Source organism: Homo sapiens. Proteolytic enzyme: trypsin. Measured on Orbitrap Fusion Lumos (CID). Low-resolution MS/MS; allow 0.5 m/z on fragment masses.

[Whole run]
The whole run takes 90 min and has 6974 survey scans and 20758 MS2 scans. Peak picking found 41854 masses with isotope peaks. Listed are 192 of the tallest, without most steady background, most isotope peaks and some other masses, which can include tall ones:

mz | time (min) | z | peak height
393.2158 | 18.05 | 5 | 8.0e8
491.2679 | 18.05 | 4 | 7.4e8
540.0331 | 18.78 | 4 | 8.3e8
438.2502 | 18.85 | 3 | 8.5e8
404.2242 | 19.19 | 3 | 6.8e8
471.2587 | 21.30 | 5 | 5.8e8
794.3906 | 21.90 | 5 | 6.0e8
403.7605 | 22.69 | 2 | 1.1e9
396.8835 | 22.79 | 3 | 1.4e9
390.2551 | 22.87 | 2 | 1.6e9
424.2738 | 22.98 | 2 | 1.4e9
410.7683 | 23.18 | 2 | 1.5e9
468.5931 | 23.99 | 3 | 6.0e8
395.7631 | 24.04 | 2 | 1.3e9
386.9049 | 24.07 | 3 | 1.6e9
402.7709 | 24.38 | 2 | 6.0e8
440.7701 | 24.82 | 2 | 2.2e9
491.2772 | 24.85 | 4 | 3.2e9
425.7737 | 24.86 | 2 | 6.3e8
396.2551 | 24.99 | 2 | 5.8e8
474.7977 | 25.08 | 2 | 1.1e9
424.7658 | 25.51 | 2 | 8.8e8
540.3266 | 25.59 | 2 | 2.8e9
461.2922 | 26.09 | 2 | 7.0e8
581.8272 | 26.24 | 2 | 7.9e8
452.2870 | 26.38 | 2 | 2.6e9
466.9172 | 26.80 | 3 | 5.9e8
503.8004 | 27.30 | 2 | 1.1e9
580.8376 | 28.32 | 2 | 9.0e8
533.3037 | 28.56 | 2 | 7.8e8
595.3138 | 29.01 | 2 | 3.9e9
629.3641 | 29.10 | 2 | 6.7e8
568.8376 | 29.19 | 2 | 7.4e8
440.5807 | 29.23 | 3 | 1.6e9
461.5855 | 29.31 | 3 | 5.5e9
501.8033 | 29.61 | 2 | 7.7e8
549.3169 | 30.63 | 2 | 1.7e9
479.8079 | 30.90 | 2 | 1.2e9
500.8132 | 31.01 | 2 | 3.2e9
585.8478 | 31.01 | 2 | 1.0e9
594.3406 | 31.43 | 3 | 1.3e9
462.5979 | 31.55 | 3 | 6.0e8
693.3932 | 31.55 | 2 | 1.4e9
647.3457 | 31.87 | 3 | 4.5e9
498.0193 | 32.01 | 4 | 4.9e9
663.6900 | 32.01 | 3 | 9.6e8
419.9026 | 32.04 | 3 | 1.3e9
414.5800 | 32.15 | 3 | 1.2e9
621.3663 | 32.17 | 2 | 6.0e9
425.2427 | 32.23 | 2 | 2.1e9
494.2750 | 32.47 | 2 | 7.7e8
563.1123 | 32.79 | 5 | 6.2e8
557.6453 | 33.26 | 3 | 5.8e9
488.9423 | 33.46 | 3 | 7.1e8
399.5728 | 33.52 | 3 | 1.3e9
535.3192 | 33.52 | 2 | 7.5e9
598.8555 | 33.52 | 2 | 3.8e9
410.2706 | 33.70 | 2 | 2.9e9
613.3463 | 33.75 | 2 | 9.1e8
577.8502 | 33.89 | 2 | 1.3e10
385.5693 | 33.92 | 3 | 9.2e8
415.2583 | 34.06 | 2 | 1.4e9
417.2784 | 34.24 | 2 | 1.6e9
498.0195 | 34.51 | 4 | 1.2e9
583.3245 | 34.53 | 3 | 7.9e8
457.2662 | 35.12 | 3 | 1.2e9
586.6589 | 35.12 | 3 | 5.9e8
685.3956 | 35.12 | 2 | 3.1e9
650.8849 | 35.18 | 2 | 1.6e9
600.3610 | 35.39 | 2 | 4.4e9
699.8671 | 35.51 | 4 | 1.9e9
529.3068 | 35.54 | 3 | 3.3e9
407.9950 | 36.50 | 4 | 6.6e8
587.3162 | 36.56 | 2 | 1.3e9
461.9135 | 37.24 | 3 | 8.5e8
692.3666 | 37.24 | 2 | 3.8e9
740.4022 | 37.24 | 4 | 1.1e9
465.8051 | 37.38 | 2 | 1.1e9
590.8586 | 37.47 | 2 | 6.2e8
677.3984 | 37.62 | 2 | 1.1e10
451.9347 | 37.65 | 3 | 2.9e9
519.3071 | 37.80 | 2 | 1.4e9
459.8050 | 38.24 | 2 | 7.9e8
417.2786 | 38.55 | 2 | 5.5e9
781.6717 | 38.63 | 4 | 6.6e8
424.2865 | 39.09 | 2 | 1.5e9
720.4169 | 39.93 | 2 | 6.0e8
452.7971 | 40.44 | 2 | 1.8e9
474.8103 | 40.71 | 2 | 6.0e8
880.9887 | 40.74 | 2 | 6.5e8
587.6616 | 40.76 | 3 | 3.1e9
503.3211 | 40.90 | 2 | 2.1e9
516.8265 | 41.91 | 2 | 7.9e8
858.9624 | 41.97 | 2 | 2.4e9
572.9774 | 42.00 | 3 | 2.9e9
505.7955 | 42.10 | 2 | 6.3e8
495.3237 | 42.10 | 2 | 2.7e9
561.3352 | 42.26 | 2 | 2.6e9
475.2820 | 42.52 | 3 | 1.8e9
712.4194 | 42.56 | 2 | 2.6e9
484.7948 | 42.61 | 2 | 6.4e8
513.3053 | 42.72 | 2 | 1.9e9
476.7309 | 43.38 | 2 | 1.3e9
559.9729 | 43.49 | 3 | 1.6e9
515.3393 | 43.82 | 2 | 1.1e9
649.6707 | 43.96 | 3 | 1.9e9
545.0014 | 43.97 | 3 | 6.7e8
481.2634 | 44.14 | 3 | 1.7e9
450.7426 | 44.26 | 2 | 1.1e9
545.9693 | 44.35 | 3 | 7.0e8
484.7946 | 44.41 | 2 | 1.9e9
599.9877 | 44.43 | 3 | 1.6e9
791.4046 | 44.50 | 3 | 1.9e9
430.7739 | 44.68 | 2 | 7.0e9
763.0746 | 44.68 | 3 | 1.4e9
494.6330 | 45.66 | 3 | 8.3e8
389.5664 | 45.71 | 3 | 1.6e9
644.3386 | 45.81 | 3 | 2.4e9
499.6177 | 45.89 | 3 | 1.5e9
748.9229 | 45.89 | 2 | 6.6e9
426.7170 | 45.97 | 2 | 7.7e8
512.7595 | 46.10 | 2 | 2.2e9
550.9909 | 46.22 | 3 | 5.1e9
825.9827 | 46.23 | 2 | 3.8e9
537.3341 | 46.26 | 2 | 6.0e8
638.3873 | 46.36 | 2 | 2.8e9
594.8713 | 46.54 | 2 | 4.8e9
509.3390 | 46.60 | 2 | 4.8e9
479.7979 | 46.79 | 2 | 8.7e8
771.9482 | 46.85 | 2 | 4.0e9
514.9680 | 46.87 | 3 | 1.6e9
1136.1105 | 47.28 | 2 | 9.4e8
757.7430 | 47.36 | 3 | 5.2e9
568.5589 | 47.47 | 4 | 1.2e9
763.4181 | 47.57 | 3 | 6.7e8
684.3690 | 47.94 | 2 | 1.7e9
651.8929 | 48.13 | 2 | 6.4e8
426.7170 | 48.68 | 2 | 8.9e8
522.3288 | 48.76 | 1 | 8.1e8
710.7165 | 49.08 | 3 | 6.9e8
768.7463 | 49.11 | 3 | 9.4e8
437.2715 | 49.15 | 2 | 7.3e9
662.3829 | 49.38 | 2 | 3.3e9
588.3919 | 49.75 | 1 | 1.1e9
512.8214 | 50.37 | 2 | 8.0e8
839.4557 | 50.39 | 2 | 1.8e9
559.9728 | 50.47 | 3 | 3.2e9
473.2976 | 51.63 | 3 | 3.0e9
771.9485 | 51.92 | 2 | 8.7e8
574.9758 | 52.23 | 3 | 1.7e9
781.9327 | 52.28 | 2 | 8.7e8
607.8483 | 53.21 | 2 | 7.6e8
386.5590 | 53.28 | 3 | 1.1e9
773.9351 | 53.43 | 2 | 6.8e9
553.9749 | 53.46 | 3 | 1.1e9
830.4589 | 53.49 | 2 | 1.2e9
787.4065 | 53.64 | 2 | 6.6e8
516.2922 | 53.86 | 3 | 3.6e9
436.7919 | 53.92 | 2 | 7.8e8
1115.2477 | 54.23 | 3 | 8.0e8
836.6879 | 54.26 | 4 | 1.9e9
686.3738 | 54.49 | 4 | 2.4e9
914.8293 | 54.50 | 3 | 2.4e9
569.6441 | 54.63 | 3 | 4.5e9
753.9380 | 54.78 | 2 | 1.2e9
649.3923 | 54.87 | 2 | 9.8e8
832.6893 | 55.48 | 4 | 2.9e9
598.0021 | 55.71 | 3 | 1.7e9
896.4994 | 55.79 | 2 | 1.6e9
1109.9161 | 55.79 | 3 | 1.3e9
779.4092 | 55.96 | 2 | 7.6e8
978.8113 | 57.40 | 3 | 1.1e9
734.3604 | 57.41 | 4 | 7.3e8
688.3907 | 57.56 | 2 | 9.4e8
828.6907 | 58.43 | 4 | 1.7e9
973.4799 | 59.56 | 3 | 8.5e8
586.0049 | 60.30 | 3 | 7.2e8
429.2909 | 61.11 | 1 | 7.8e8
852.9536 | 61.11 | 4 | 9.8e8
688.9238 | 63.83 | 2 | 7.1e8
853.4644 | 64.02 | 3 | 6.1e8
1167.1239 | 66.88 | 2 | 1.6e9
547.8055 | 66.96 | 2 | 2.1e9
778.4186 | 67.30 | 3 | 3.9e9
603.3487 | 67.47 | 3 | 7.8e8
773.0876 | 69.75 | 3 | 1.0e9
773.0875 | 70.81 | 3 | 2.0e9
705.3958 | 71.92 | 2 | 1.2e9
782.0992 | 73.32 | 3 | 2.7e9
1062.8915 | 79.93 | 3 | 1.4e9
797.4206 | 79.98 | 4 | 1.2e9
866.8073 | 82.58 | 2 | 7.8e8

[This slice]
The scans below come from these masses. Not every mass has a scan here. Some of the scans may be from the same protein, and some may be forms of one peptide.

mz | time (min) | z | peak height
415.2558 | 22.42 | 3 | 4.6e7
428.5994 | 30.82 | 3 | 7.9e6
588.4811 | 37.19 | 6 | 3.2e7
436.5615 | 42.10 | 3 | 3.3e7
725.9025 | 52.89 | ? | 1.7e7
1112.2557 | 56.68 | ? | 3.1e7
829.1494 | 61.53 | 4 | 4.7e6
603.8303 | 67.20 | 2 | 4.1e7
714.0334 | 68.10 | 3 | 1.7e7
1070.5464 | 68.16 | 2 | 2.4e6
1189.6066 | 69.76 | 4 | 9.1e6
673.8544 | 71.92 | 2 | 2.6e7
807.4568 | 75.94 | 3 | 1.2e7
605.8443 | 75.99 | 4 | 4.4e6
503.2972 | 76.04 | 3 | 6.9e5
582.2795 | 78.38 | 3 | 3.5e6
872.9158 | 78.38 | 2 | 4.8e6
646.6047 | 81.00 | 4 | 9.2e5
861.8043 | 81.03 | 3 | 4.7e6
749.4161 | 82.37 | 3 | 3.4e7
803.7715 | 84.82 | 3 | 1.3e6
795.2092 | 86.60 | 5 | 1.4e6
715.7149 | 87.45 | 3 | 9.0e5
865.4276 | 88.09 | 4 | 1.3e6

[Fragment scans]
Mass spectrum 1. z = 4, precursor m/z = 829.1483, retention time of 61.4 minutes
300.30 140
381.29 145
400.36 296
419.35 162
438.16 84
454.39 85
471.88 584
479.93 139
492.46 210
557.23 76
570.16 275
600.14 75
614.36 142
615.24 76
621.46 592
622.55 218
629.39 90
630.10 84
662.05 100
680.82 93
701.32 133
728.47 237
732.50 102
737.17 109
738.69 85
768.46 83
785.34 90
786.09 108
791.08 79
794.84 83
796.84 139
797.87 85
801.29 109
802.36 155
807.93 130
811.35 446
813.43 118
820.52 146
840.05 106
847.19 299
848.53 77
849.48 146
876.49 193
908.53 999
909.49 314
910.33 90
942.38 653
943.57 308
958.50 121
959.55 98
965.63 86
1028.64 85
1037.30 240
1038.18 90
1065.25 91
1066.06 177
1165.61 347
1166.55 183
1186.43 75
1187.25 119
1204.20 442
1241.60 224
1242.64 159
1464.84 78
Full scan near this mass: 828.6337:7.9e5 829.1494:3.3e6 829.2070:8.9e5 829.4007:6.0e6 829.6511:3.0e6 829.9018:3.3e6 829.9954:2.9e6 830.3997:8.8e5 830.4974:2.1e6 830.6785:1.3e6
Candidate: [+229.1629]-GLP[+15.9949]GPP[+15.9949]GAPGP[+15.9949]QGFQGPPGEP[+15.9949]GEP[+15.9949]GASGPMGPR - 20%; alternatively [+229.1629]-GLP[+15.9949]GP[+15.9949]PGAP[+15.9949]GPQGFQGPPGEP[+15.9949]GEP[+15.9949]GASGPMGPR - 20%
Fragment ions, assuming the first: {"400.36": "b2", "471.88": "y10^2", "557.23": "y5", "614.36": "y6", "615.24": "y6 M+1", "621.46": "y13^2", "701.32": "y7", "811.35": "y17^2", "840.05": "y18^2", "847.19": "b16^2", "908.53": "b8", "909.49": "b8 M+1", "942.38": "y10", "943.57": "y10 M+1", "1037.30": "b20^2", "1186.43": "b23^2", "1241.60": "y13", "1242.64": "y13 M+1"}

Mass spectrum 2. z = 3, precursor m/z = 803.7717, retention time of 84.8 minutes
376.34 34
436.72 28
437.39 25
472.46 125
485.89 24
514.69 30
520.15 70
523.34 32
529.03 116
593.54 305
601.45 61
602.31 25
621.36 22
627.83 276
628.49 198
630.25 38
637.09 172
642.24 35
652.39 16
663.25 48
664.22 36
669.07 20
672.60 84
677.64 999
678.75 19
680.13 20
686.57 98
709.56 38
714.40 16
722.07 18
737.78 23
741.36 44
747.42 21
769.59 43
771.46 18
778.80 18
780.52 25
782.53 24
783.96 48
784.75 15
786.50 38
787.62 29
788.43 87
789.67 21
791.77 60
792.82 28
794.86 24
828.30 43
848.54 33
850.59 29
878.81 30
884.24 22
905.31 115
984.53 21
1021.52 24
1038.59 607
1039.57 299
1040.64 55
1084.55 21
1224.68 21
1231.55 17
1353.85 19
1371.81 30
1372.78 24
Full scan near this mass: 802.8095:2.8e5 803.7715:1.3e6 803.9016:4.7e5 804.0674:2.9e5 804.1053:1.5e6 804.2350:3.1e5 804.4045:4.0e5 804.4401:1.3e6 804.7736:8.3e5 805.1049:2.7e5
Candidate: [+229.1629]-YLDHNALESVPLNLPESLR - 99%
Fragment ions: {"436.72": "b5^2", "472.46": "b6^2", "529.03": "b7^2", "593.54": "b8^2 or a3", "601.45": "y5", "602.31": "y5 M+1", "621.36": "b3", "627.83": "b9-H2O^2", "637.09": "b9^2", "677.64": "y12^2", "686.57": "b10^2", "714.40": "y6", "769.59": "y14^2", "848.54": "b13^2", "905.31": "b14^2", "1038.59": "y9", "1224.68": "y11", "1371.81": "b10", "1372.78": "b10 M+1"}

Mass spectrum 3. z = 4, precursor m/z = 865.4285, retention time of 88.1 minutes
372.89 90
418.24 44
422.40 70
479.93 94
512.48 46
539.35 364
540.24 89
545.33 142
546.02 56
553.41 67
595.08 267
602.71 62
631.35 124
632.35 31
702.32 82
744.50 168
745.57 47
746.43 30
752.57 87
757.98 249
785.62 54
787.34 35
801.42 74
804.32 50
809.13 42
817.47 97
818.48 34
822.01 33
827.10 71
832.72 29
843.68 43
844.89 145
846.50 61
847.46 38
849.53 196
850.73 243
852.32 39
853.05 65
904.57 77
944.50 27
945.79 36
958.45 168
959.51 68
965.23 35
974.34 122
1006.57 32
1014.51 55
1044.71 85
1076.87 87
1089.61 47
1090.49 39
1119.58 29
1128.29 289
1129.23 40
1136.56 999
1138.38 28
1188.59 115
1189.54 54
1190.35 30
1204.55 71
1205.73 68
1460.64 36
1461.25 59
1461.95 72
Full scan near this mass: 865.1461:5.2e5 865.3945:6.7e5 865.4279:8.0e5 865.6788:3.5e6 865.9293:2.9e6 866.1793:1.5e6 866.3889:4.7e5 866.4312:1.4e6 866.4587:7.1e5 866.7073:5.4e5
Candidate: [+229.1629]-SGDAAIVDMVPGK[+229.1629]PM[+15.9949]C[+45.9877]VESFSDYPPLGR - 95%
Fragment ions: {"372.89": "b6^2", "479.93": "b8^2", "539.35": "y5", "540.24": "y5 M+1", "545.33": "b9^2", "595.08": "b10^2", "631.35": "b5", "632.35": "b5 M+1", "702.32": "y6", "744.50": "b6", "745.57": "b6 M+1", "757.98": "y18^3", "817.47": "y7", "818.48": "y7 M+1", "843.68": "b7", "850.73": "b13^2", "904.57": "y8", "958.45": "b8", "959.51": "b8 M+1", "1089.61": "b9", "1090.49": "b9 M+1", "1188.59": "b10", "1189.54": "b10 M+1", "1204.55": "b19^2", "1460.64": "b23^2"}

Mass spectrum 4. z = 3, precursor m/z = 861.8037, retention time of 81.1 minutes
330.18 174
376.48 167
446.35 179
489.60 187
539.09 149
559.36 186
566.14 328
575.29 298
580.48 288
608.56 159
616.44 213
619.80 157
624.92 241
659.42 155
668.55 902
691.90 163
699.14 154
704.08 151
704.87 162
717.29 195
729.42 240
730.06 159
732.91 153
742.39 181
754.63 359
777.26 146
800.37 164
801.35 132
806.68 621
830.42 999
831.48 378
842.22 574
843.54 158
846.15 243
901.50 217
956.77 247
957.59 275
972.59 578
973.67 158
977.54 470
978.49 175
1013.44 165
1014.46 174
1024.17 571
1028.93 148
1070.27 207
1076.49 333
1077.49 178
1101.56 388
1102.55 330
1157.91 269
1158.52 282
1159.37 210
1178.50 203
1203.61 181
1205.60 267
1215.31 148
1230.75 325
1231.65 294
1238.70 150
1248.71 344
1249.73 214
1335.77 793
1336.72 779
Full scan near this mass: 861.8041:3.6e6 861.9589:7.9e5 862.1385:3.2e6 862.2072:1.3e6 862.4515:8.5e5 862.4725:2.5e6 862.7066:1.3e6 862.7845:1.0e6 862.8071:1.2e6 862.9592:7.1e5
Candidate: [+229.1629]-ISGETIFVTAPHEATAGIIGVN[+0.9840]R - 85%
Fragment ions: {"559.36": "y5", "616.44": "b4", "619.80": "y12^2", "668.55": "y13^2", "704.08": "y14^2", "717.29": "b5", "729.42": "y7", "732.91": "b12-H2O^2", "754.63": "y15^2", "800.37": "y8", "806.68": "b13^2", "830.42": "b6", "831.48": "b6 M+1", "842.22": "b14^2", "901.50": "y9", "956.77": "b17^2", "972.59": "y10", "973.67": "y10 M+1", "977.54": "b7", "978.49": "b7 M+1", "1076.49": "b8", "1101.56": "y11", "1102.55": "y11 M+1", "1205.60": "b22^2", "1238.70": "y12", "1248.71": "b10", "1249.73": "b10 M+1", "1335.77": "y13", "1336.72": "y13 M+1"}

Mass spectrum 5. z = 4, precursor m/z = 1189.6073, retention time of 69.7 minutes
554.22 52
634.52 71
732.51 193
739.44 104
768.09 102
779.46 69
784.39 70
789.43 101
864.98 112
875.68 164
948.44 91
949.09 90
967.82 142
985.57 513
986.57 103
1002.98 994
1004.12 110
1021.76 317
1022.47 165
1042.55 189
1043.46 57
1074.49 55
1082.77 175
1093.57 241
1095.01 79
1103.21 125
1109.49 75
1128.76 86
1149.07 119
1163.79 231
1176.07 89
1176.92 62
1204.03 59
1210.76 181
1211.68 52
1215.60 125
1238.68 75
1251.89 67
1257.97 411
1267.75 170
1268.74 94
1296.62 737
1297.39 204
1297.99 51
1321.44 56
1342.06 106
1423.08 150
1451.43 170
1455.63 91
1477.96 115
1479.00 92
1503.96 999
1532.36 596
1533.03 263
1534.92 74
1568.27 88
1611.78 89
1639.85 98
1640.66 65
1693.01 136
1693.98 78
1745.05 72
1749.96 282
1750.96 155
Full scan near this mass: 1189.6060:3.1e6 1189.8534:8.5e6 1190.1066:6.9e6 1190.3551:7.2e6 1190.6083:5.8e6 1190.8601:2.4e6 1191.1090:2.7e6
Candidate: unidentified

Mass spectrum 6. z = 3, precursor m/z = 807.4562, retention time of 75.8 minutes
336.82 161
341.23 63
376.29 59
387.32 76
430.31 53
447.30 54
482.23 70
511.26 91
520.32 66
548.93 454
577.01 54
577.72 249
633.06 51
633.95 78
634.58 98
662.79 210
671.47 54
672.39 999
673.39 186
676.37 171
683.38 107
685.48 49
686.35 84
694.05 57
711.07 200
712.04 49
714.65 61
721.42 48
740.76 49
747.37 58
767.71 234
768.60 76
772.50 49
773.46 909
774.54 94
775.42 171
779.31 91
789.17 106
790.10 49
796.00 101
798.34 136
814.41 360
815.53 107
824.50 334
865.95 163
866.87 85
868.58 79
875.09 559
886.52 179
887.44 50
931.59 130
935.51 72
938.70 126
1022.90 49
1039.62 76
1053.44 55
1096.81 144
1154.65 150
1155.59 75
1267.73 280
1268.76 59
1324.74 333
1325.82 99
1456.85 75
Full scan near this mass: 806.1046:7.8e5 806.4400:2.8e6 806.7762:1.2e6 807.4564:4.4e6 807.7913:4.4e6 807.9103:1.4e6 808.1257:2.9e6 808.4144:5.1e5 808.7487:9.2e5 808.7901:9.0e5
Candidate: [+229.1629]-VNAGDQPGADLGPLITPQAK[+229.1629] - 99%
Fragment ions: {"336.82": "y4^2", "376.29": "y1", "387.32": "y5^2", "430.31": "y2-NH3", "447.30": "y2", "548.93": "y8^2", "577.72": "b10^2 or y9^2", "633.95": "y10^2", "662.79": "b12^2", "672.39": "y4", "673.39": "y4 M+1", "686.35": "b5", "773.46": "y5", "774.54": "y5 M+1", "814.41": "b6", "815.53": "b6 M+1", "824.50": "b15^2", "865.95": "b16-H2O^2", "875.09": "b16^2", "886.52": "y6", "887.44": "y6 M+1", "1039.62": "b9", "1096.81": "y8", "1154.65": "b10", "1155.59": "b10 M+1", "1267.73": "b11", "1268.76": "b11 M+1", "1324.74": "b12", "1325.82": "b12 M+1"}

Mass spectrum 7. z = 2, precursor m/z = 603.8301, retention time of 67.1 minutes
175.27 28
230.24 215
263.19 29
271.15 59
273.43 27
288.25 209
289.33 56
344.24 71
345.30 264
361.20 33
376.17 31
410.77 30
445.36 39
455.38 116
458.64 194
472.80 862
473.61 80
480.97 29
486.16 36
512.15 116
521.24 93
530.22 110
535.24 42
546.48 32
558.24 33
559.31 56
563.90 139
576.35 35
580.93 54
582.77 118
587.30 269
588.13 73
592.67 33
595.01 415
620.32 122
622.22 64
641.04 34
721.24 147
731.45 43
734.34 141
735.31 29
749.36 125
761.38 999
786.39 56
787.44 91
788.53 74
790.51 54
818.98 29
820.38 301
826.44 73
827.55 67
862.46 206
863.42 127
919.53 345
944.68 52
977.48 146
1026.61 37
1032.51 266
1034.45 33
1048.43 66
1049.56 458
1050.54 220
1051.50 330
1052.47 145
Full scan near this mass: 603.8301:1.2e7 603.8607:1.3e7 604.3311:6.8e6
Candidate: [+229.1629]-NEC[+45.9877]VVVIR - 99%
Fragment ions: {"271.15": "y2-NH3", "288.25": "y2", "344.24": "b1", "445.36": "a2", "595.01": "precursor-H2O^2", "622.22": "b3", "721.24": "b4", "734.34": "y6", "735.31": "y6 M+1", "820.38": "b5", "863.42": "y7", "919.53": "b6", "1032.51": "b7"}

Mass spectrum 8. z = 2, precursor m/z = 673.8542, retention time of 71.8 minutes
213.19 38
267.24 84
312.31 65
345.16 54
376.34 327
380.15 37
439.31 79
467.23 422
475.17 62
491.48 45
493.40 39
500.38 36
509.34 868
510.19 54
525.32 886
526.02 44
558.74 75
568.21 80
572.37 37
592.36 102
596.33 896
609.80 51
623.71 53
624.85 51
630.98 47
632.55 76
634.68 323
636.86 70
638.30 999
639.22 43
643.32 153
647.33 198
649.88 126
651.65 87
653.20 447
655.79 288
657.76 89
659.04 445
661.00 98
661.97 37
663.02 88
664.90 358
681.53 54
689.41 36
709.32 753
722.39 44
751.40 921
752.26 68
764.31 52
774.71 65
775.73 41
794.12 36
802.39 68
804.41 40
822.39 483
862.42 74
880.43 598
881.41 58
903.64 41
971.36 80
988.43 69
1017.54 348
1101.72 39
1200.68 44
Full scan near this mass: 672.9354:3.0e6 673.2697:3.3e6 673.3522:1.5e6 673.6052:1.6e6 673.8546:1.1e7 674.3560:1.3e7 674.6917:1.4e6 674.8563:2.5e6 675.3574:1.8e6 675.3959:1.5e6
Candidate: [+42.0106]-STVHEILC[+45.9877]K[+229.1629] - 99%
Fragment ions: {"213.19": "b2-H2O", "376.34": "y1 or y4^2", "439.31": "a4", "467.23": "b4", "509.34": "y6^2", "525.32": "y2", "568.21": "a5", "596.33": "b5", "638.30": "y3", "639.22": "y3 M+1", "664.90": "precursor-H2O^2", "709.32": "b6", "751.40": "y4", "752.26": "y4 M+1", "804.41": "b7-H2O", "822.39": "b7", "862.42": "y5-H2O", "880.43": "y5", "881.41": "y5 M+1", "971.36": "b8", "1017.54": "y6", "1200.68": "y8-NH3"}

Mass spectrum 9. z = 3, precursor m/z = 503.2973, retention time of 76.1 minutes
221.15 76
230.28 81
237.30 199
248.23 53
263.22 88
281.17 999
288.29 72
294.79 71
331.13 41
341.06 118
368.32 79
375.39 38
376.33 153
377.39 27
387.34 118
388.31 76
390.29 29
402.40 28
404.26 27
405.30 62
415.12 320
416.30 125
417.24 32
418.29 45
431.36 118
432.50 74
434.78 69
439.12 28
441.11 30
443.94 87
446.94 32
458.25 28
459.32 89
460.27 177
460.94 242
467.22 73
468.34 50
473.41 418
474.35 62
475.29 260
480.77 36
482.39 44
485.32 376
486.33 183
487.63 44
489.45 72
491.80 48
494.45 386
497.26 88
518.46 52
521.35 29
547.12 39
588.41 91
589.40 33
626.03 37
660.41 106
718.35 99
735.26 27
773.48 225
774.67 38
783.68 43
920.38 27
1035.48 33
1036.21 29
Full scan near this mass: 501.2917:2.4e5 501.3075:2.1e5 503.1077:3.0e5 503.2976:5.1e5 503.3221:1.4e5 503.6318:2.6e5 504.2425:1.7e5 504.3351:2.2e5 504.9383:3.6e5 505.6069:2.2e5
Candidate: [+229.1629]-ETSLLFDPK[+229.1629] - 98%
Fragment ions: {"237.30": "y2^2", "368.32": "y4^2", "376.33": "y1", "377.39": "y1 M+1", "387.34": "b5^2", "460.27": "b2", "460.94": "b6^2", "473.41": "y2", "474.35": "y2 M+1", "497.26": "precursor-H2O^3", "518.46": "b7^2", "588.41": "y3", "589.40": "y3 M+1", "660.41": "b4", "773.48": "b5", "774.67": "b5 M+1"}

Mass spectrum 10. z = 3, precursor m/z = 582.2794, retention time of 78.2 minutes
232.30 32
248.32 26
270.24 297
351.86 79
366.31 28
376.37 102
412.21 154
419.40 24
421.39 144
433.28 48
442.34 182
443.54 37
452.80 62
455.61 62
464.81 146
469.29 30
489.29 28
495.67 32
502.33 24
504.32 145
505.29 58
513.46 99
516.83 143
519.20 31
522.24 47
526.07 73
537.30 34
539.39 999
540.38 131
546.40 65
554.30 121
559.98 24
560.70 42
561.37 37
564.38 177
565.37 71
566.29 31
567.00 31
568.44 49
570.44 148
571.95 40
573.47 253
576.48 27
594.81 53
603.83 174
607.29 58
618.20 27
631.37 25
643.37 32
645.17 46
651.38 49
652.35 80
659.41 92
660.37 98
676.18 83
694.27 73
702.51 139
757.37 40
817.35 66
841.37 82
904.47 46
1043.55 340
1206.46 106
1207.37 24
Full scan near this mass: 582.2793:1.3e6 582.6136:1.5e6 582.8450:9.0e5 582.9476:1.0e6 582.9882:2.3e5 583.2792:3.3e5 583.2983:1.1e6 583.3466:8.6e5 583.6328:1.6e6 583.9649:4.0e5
Compared with scan 3, the neutral mass is about 1713.87 Da lighter. The peaks in common include scan 3's y5, y6, y7 and y8. Shifted by that mass, divided by the ion's charge: that scan's b23^2 to 603.83 (b8^2 here).
Candidate: [+229.1629]-C[+45.9877]VESFSDYPPLGR - 99%
Fragment ions: {"232.30": "y2", "270.24": "y5^2", "351.86": "y6^2", "421.39": "b5^2", "442.34": "y4", "452.80": "y8^2", "464.81": "b6^2", "513.46": "b7-H2O^2", "539.39": "y5", "540.38": "y5 M+1", "603.83": "b8^2", "607.29": "b3", "652.35": "b9^2", "694.27": "b4", "702.51": "y6", "757.37": "b11^2", "817.35": "y7", "841.37": "b5", "904.47": "y8", "1043.55": "b7", "1206.46": "b8", "1207.37": "b8 M+1"}

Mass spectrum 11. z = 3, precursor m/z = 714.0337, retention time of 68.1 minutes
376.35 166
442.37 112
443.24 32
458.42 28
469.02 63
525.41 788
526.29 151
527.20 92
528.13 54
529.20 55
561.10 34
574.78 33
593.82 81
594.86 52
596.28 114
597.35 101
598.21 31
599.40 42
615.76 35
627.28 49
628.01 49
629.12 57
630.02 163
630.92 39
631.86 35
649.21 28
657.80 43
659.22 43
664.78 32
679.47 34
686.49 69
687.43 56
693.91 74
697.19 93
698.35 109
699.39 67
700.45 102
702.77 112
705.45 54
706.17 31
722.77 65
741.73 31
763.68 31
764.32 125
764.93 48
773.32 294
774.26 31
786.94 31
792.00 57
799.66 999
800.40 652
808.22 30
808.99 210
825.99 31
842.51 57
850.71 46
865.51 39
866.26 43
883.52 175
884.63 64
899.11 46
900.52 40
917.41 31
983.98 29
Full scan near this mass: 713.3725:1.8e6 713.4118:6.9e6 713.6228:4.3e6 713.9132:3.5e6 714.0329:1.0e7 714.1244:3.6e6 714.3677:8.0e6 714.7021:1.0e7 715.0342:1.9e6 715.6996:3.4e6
Candidate: [+229.1629]-VLPM[+15.9949]NTGVEAGETAC[+45.9877]K[+229.1629] - 98%
Fragment ions: {"376.35": "y1", "442.37": "b2", "443.24": "b2 M+1", "525.41": "y2", "526.29": "y2 M+1", "593.82": "b9^2", "596.28": "y3", "686.49": "b4", "697.19": "y4", "773.32": "b13^2", "799.66": "b14-H2O^2", "800.40": "b5", "865.51": "y6-H2O", "883.52": "y6 or b6-H2O"}

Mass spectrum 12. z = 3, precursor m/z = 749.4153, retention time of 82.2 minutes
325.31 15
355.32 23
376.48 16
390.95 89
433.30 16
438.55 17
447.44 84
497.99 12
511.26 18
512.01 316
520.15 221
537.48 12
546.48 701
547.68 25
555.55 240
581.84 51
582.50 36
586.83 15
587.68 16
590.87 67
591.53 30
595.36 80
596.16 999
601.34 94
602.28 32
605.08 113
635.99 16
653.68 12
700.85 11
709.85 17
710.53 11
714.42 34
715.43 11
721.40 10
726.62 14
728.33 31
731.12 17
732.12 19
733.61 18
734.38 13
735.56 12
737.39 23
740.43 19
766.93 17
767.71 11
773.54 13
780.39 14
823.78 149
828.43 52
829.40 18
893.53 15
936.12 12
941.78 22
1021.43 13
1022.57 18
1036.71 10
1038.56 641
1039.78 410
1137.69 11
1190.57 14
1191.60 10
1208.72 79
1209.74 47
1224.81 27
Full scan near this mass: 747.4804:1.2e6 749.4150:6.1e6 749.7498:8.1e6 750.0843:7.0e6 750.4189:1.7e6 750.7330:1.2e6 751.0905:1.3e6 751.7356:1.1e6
Compared with scan 2, this peptide measures about 163.07 Da lighter. Shared peaks include that scan's y5, y6, y9 and y11. Shifted by that mass, divided by the ion's charge: that scan's b5^2 to 355.32 (b4^2 here), b6^2 to 390.95 (b5^2 here), b7^2 to 447.44 (b6^2 here), b9^2 to 555.55 (b8^2 here), b10 to 1208.72 (b9 here).
Candidate: [+229.1629]-LDHNALESVPLNLPESLR - 99%
Fragment ions: {"355.32": "b4^2", "390.95": "b5^2", "447.44": "b6^2", "512.01": "b7^2", "520.15": "y9^2", "546.48": "b8-H2O^2", "555.55": "b8^2", "595.36": "b3", "601.34": "y5", "602.28": "y5 M+1", "605.08": "b9^2", "714.42": "y6", "715.43": "y6 M+1", "823.78": "b13^2", "828.43": "y7", "829.40": "y7 M+1", "1038.56": "y9", "1208.72": "b9", "1209.74": "b9 M+1", "1224.81": "y11"}

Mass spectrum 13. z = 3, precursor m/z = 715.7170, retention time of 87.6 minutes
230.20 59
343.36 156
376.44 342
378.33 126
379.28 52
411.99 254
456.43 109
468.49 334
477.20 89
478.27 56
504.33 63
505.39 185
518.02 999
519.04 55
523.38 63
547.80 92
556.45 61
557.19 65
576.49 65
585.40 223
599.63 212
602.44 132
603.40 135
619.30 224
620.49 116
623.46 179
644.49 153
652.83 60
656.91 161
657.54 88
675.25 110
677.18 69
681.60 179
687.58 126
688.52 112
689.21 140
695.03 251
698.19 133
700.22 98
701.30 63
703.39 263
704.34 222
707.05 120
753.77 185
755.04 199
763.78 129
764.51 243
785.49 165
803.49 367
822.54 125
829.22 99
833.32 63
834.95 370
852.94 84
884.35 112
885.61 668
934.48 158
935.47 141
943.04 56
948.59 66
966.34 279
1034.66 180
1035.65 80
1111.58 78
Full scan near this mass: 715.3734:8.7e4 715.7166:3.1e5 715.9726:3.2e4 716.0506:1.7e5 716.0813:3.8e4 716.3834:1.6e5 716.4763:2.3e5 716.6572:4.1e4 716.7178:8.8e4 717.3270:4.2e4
Candidate: [+229.1629]-GAM[+15.9949]GIM[+15.9949]LVYDITNEK[+229.1629] - 99%
Fragment ions: {"376.44": "y1", "468.49": "b7^2", "505.39": "y2 or b3", "518.02": "b8^2", "556.45": "y7^2", "599.63": "b9^2", "602.44": "y3-NH3", "619.30": "y3", "620.49": "y3 M+1", "656.91": "b10^2", "755.04": "b12-H2O^2", "822.54": "b6", "885.61": "b14^2", "948.59": "y6", "1034.66": "b8", "1035.65": "b8 M+1", "1111.58": "y7"}

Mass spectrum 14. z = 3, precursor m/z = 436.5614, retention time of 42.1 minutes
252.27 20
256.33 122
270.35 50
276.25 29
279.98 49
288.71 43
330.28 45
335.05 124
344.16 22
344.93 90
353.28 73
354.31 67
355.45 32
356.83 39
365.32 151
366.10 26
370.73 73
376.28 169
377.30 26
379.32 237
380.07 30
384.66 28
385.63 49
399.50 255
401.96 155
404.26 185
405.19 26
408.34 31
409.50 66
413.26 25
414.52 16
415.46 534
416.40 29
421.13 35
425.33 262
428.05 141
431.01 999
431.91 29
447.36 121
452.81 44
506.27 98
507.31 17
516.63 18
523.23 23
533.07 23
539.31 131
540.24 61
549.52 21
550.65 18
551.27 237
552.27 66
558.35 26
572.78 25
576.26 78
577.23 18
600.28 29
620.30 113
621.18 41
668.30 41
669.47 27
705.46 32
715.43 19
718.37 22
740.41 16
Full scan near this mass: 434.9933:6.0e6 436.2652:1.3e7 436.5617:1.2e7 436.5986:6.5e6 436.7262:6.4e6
Candidate: [+229.1629]-FENHFQTR - 98%
Fragment ions: {"344.93": "y5^2", "379.32": "b4^2", "401.96": "y6^2", "404.26": "y3", "405.19": "y3 M+1", "506.27": "b2", "507.31": "b2 M+1", "551.27": "y4", "552.27": "y4 M+1", "620.30": "b3", "621.18": "b3 M+1"}

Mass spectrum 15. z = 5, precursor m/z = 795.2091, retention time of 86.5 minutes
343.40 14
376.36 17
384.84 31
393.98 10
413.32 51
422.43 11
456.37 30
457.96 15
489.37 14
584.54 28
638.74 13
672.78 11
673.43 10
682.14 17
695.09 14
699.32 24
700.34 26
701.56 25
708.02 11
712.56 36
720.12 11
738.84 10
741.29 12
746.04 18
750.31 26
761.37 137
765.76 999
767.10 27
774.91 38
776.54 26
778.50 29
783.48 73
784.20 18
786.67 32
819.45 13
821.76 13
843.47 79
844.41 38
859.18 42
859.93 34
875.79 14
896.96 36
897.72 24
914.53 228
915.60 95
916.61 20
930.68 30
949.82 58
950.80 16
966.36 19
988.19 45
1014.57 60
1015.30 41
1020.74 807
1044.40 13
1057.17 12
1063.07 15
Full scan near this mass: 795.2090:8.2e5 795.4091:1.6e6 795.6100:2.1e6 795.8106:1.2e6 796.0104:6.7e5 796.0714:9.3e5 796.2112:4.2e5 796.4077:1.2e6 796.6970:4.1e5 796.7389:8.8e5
Candidate: [+229.1629]-LLQDSGAPDGTLNIIHGQHEAVNFIC[+45.9877]DHPDIK[+229.1629] - 99%
Fragment ions: {"456.37": "b2", "584.54": "b3", "843.47": "b6", "844.41": "b6 M+1", "914.53": "b7", "915.60": "b7 M+1"}

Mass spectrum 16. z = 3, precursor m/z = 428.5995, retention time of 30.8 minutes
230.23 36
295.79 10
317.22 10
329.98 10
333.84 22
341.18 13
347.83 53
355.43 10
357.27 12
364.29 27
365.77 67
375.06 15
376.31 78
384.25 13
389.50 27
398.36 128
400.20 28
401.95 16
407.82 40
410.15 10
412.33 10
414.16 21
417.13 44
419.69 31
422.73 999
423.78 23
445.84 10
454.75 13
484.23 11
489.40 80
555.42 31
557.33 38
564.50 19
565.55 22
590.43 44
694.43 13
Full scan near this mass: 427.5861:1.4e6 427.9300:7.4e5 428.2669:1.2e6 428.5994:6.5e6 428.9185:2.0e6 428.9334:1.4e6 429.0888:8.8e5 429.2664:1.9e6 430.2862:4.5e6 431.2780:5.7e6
Candidate: [+229.1629]-QAQHTLK[+229.1629] - 90%
Fragment ions: {"347.83": "b4^2", "364.29": "y4^2", "376.31": "y1", "398.36": "b5^2", "422.73": "precursor-H2O^3", "489.40": "y2", "557.33": "b3", "590.43": "y3"}

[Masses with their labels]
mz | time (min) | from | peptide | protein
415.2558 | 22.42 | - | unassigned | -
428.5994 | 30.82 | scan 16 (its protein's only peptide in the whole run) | [+229.1629]-QAQHTLK[+229.1629] | KRT37 (or a close relative), a contaminant (rests on one peptide)
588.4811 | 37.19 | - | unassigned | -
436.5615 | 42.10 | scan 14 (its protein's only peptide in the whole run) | [+229.1629]-FENHFQTR | DNAJB9 (rests on one peptide)
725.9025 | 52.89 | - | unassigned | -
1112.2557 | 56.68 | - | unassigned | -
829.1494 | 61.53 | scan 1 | [+229.1629]-GLP[+15.9949]GPP[+15.9949]GAPGP[+15.9949]QGFQGPPGEP[+15.9949]GEP[+15.9949]GASGPMGPR (only a guess) | COL1A1, if the peptide is right
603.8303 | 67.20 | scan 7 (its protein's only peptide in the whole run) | [+229.1629]-NEC[+45.9877]VVVIR | EIF2S1 (rests on one peptide)
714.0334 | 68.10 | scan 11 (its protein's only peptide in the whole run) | [+229.1629]-VLPM[+15.9949]NTGVEAGETAC[+45.9877]K[+229.1629] | OAT (rests on one peptide)
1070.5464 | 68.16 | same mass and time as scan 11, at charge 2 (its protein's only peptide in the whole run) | [+229.1629]-VLPM[+15.9949]NTGVEAGETAC[+45.9877]K[+229.1629] | OAT (rests on one peptide)
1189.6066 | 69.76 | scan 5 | unassigned | -
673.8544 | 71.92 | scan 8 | [+42.0106]-STVHEILC[+45.9877]K[+229.1629] | ANXA2 (or a close relative)
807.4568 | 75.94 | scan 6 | [+229.1629]-VNAGDQPGADLGPLITPQAK[+229.1629] | ALDH6A1
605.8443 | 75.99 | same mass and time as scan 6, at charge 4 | [+229.1629]-VNAGDQPGADLGPLITPQAK[+229.1629] | ALDH6A1
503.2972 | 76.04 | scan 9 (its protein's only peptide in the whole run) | [+229.1629]-ETSLLFDPK[+229.1629] | ERAP2 (rests on one peptide)
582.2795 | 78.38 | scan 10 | [+229.1629]-C[+45.9877]VESFSDYPPLGR | EEF1A1 (or a close relative)
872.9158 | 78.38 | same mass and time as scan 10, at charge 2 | [+229.1629]-C[+45.9877]VESFSDYPPLGR | EEF1A1 (or a close relative)
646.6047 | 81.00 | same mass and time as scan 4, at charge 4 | [+229.1629]-ISGETIFVTAPHEATAGIIGVN[+0.9840]R | CLTC
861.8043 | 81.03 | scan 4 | [+229.1629]-ISGETIFVTAPHEATAGIIGVN[+0.9840]R | CLTC
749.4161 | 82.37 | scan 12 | [+229.1629]-LDHNALESVPLNLPESLR | OGN
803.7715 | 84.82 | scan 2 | [+229.1629]-YLDHNALESVPLNLPESLR | OGN
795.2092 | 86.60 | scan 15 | [+229.1629]-LLQDSGAPDGTLNIIHGQHEAVNFIC[+45.9877]DHPDIK[+229.1629] | ALDH6A1
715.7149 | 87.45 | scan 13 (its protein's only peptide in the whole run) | [+229.1629]-GAM[+15.9949]GIM[+15.9949]LVYDITNEK[+229.1629] | RAB8A (or a close relative) (rests on one peptide)
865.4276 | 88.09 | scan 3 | [+229.1629]-SGDAAIVDMVPGK[+229.1629]PM[+15.9949]C[+45.9877]VESFSDYPPLGR | EEF1A1 (or a close relative)

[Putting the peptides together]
- Scans 2 and 12: 2 peptides of Mimecan (OGN, P20774). These scans cover residues 219-237 of its 298 residues.
- Scans 3 and 10: 2 peptides of Elongation factor 1-alpha 1 (EEF1A1, P68104). These scans cover residues 396-423 of its 462 residues. Each could also come from a close relative.
- Scans 6 and 15: 2 peptides of Methylmalonate-semialdehyde/malonate-semialdehyde dehydrogenase [acylating], mitochondrial (ALDH6A1, Q02252). These scans cover residues 224-255 and 345-364 of its 535 residues.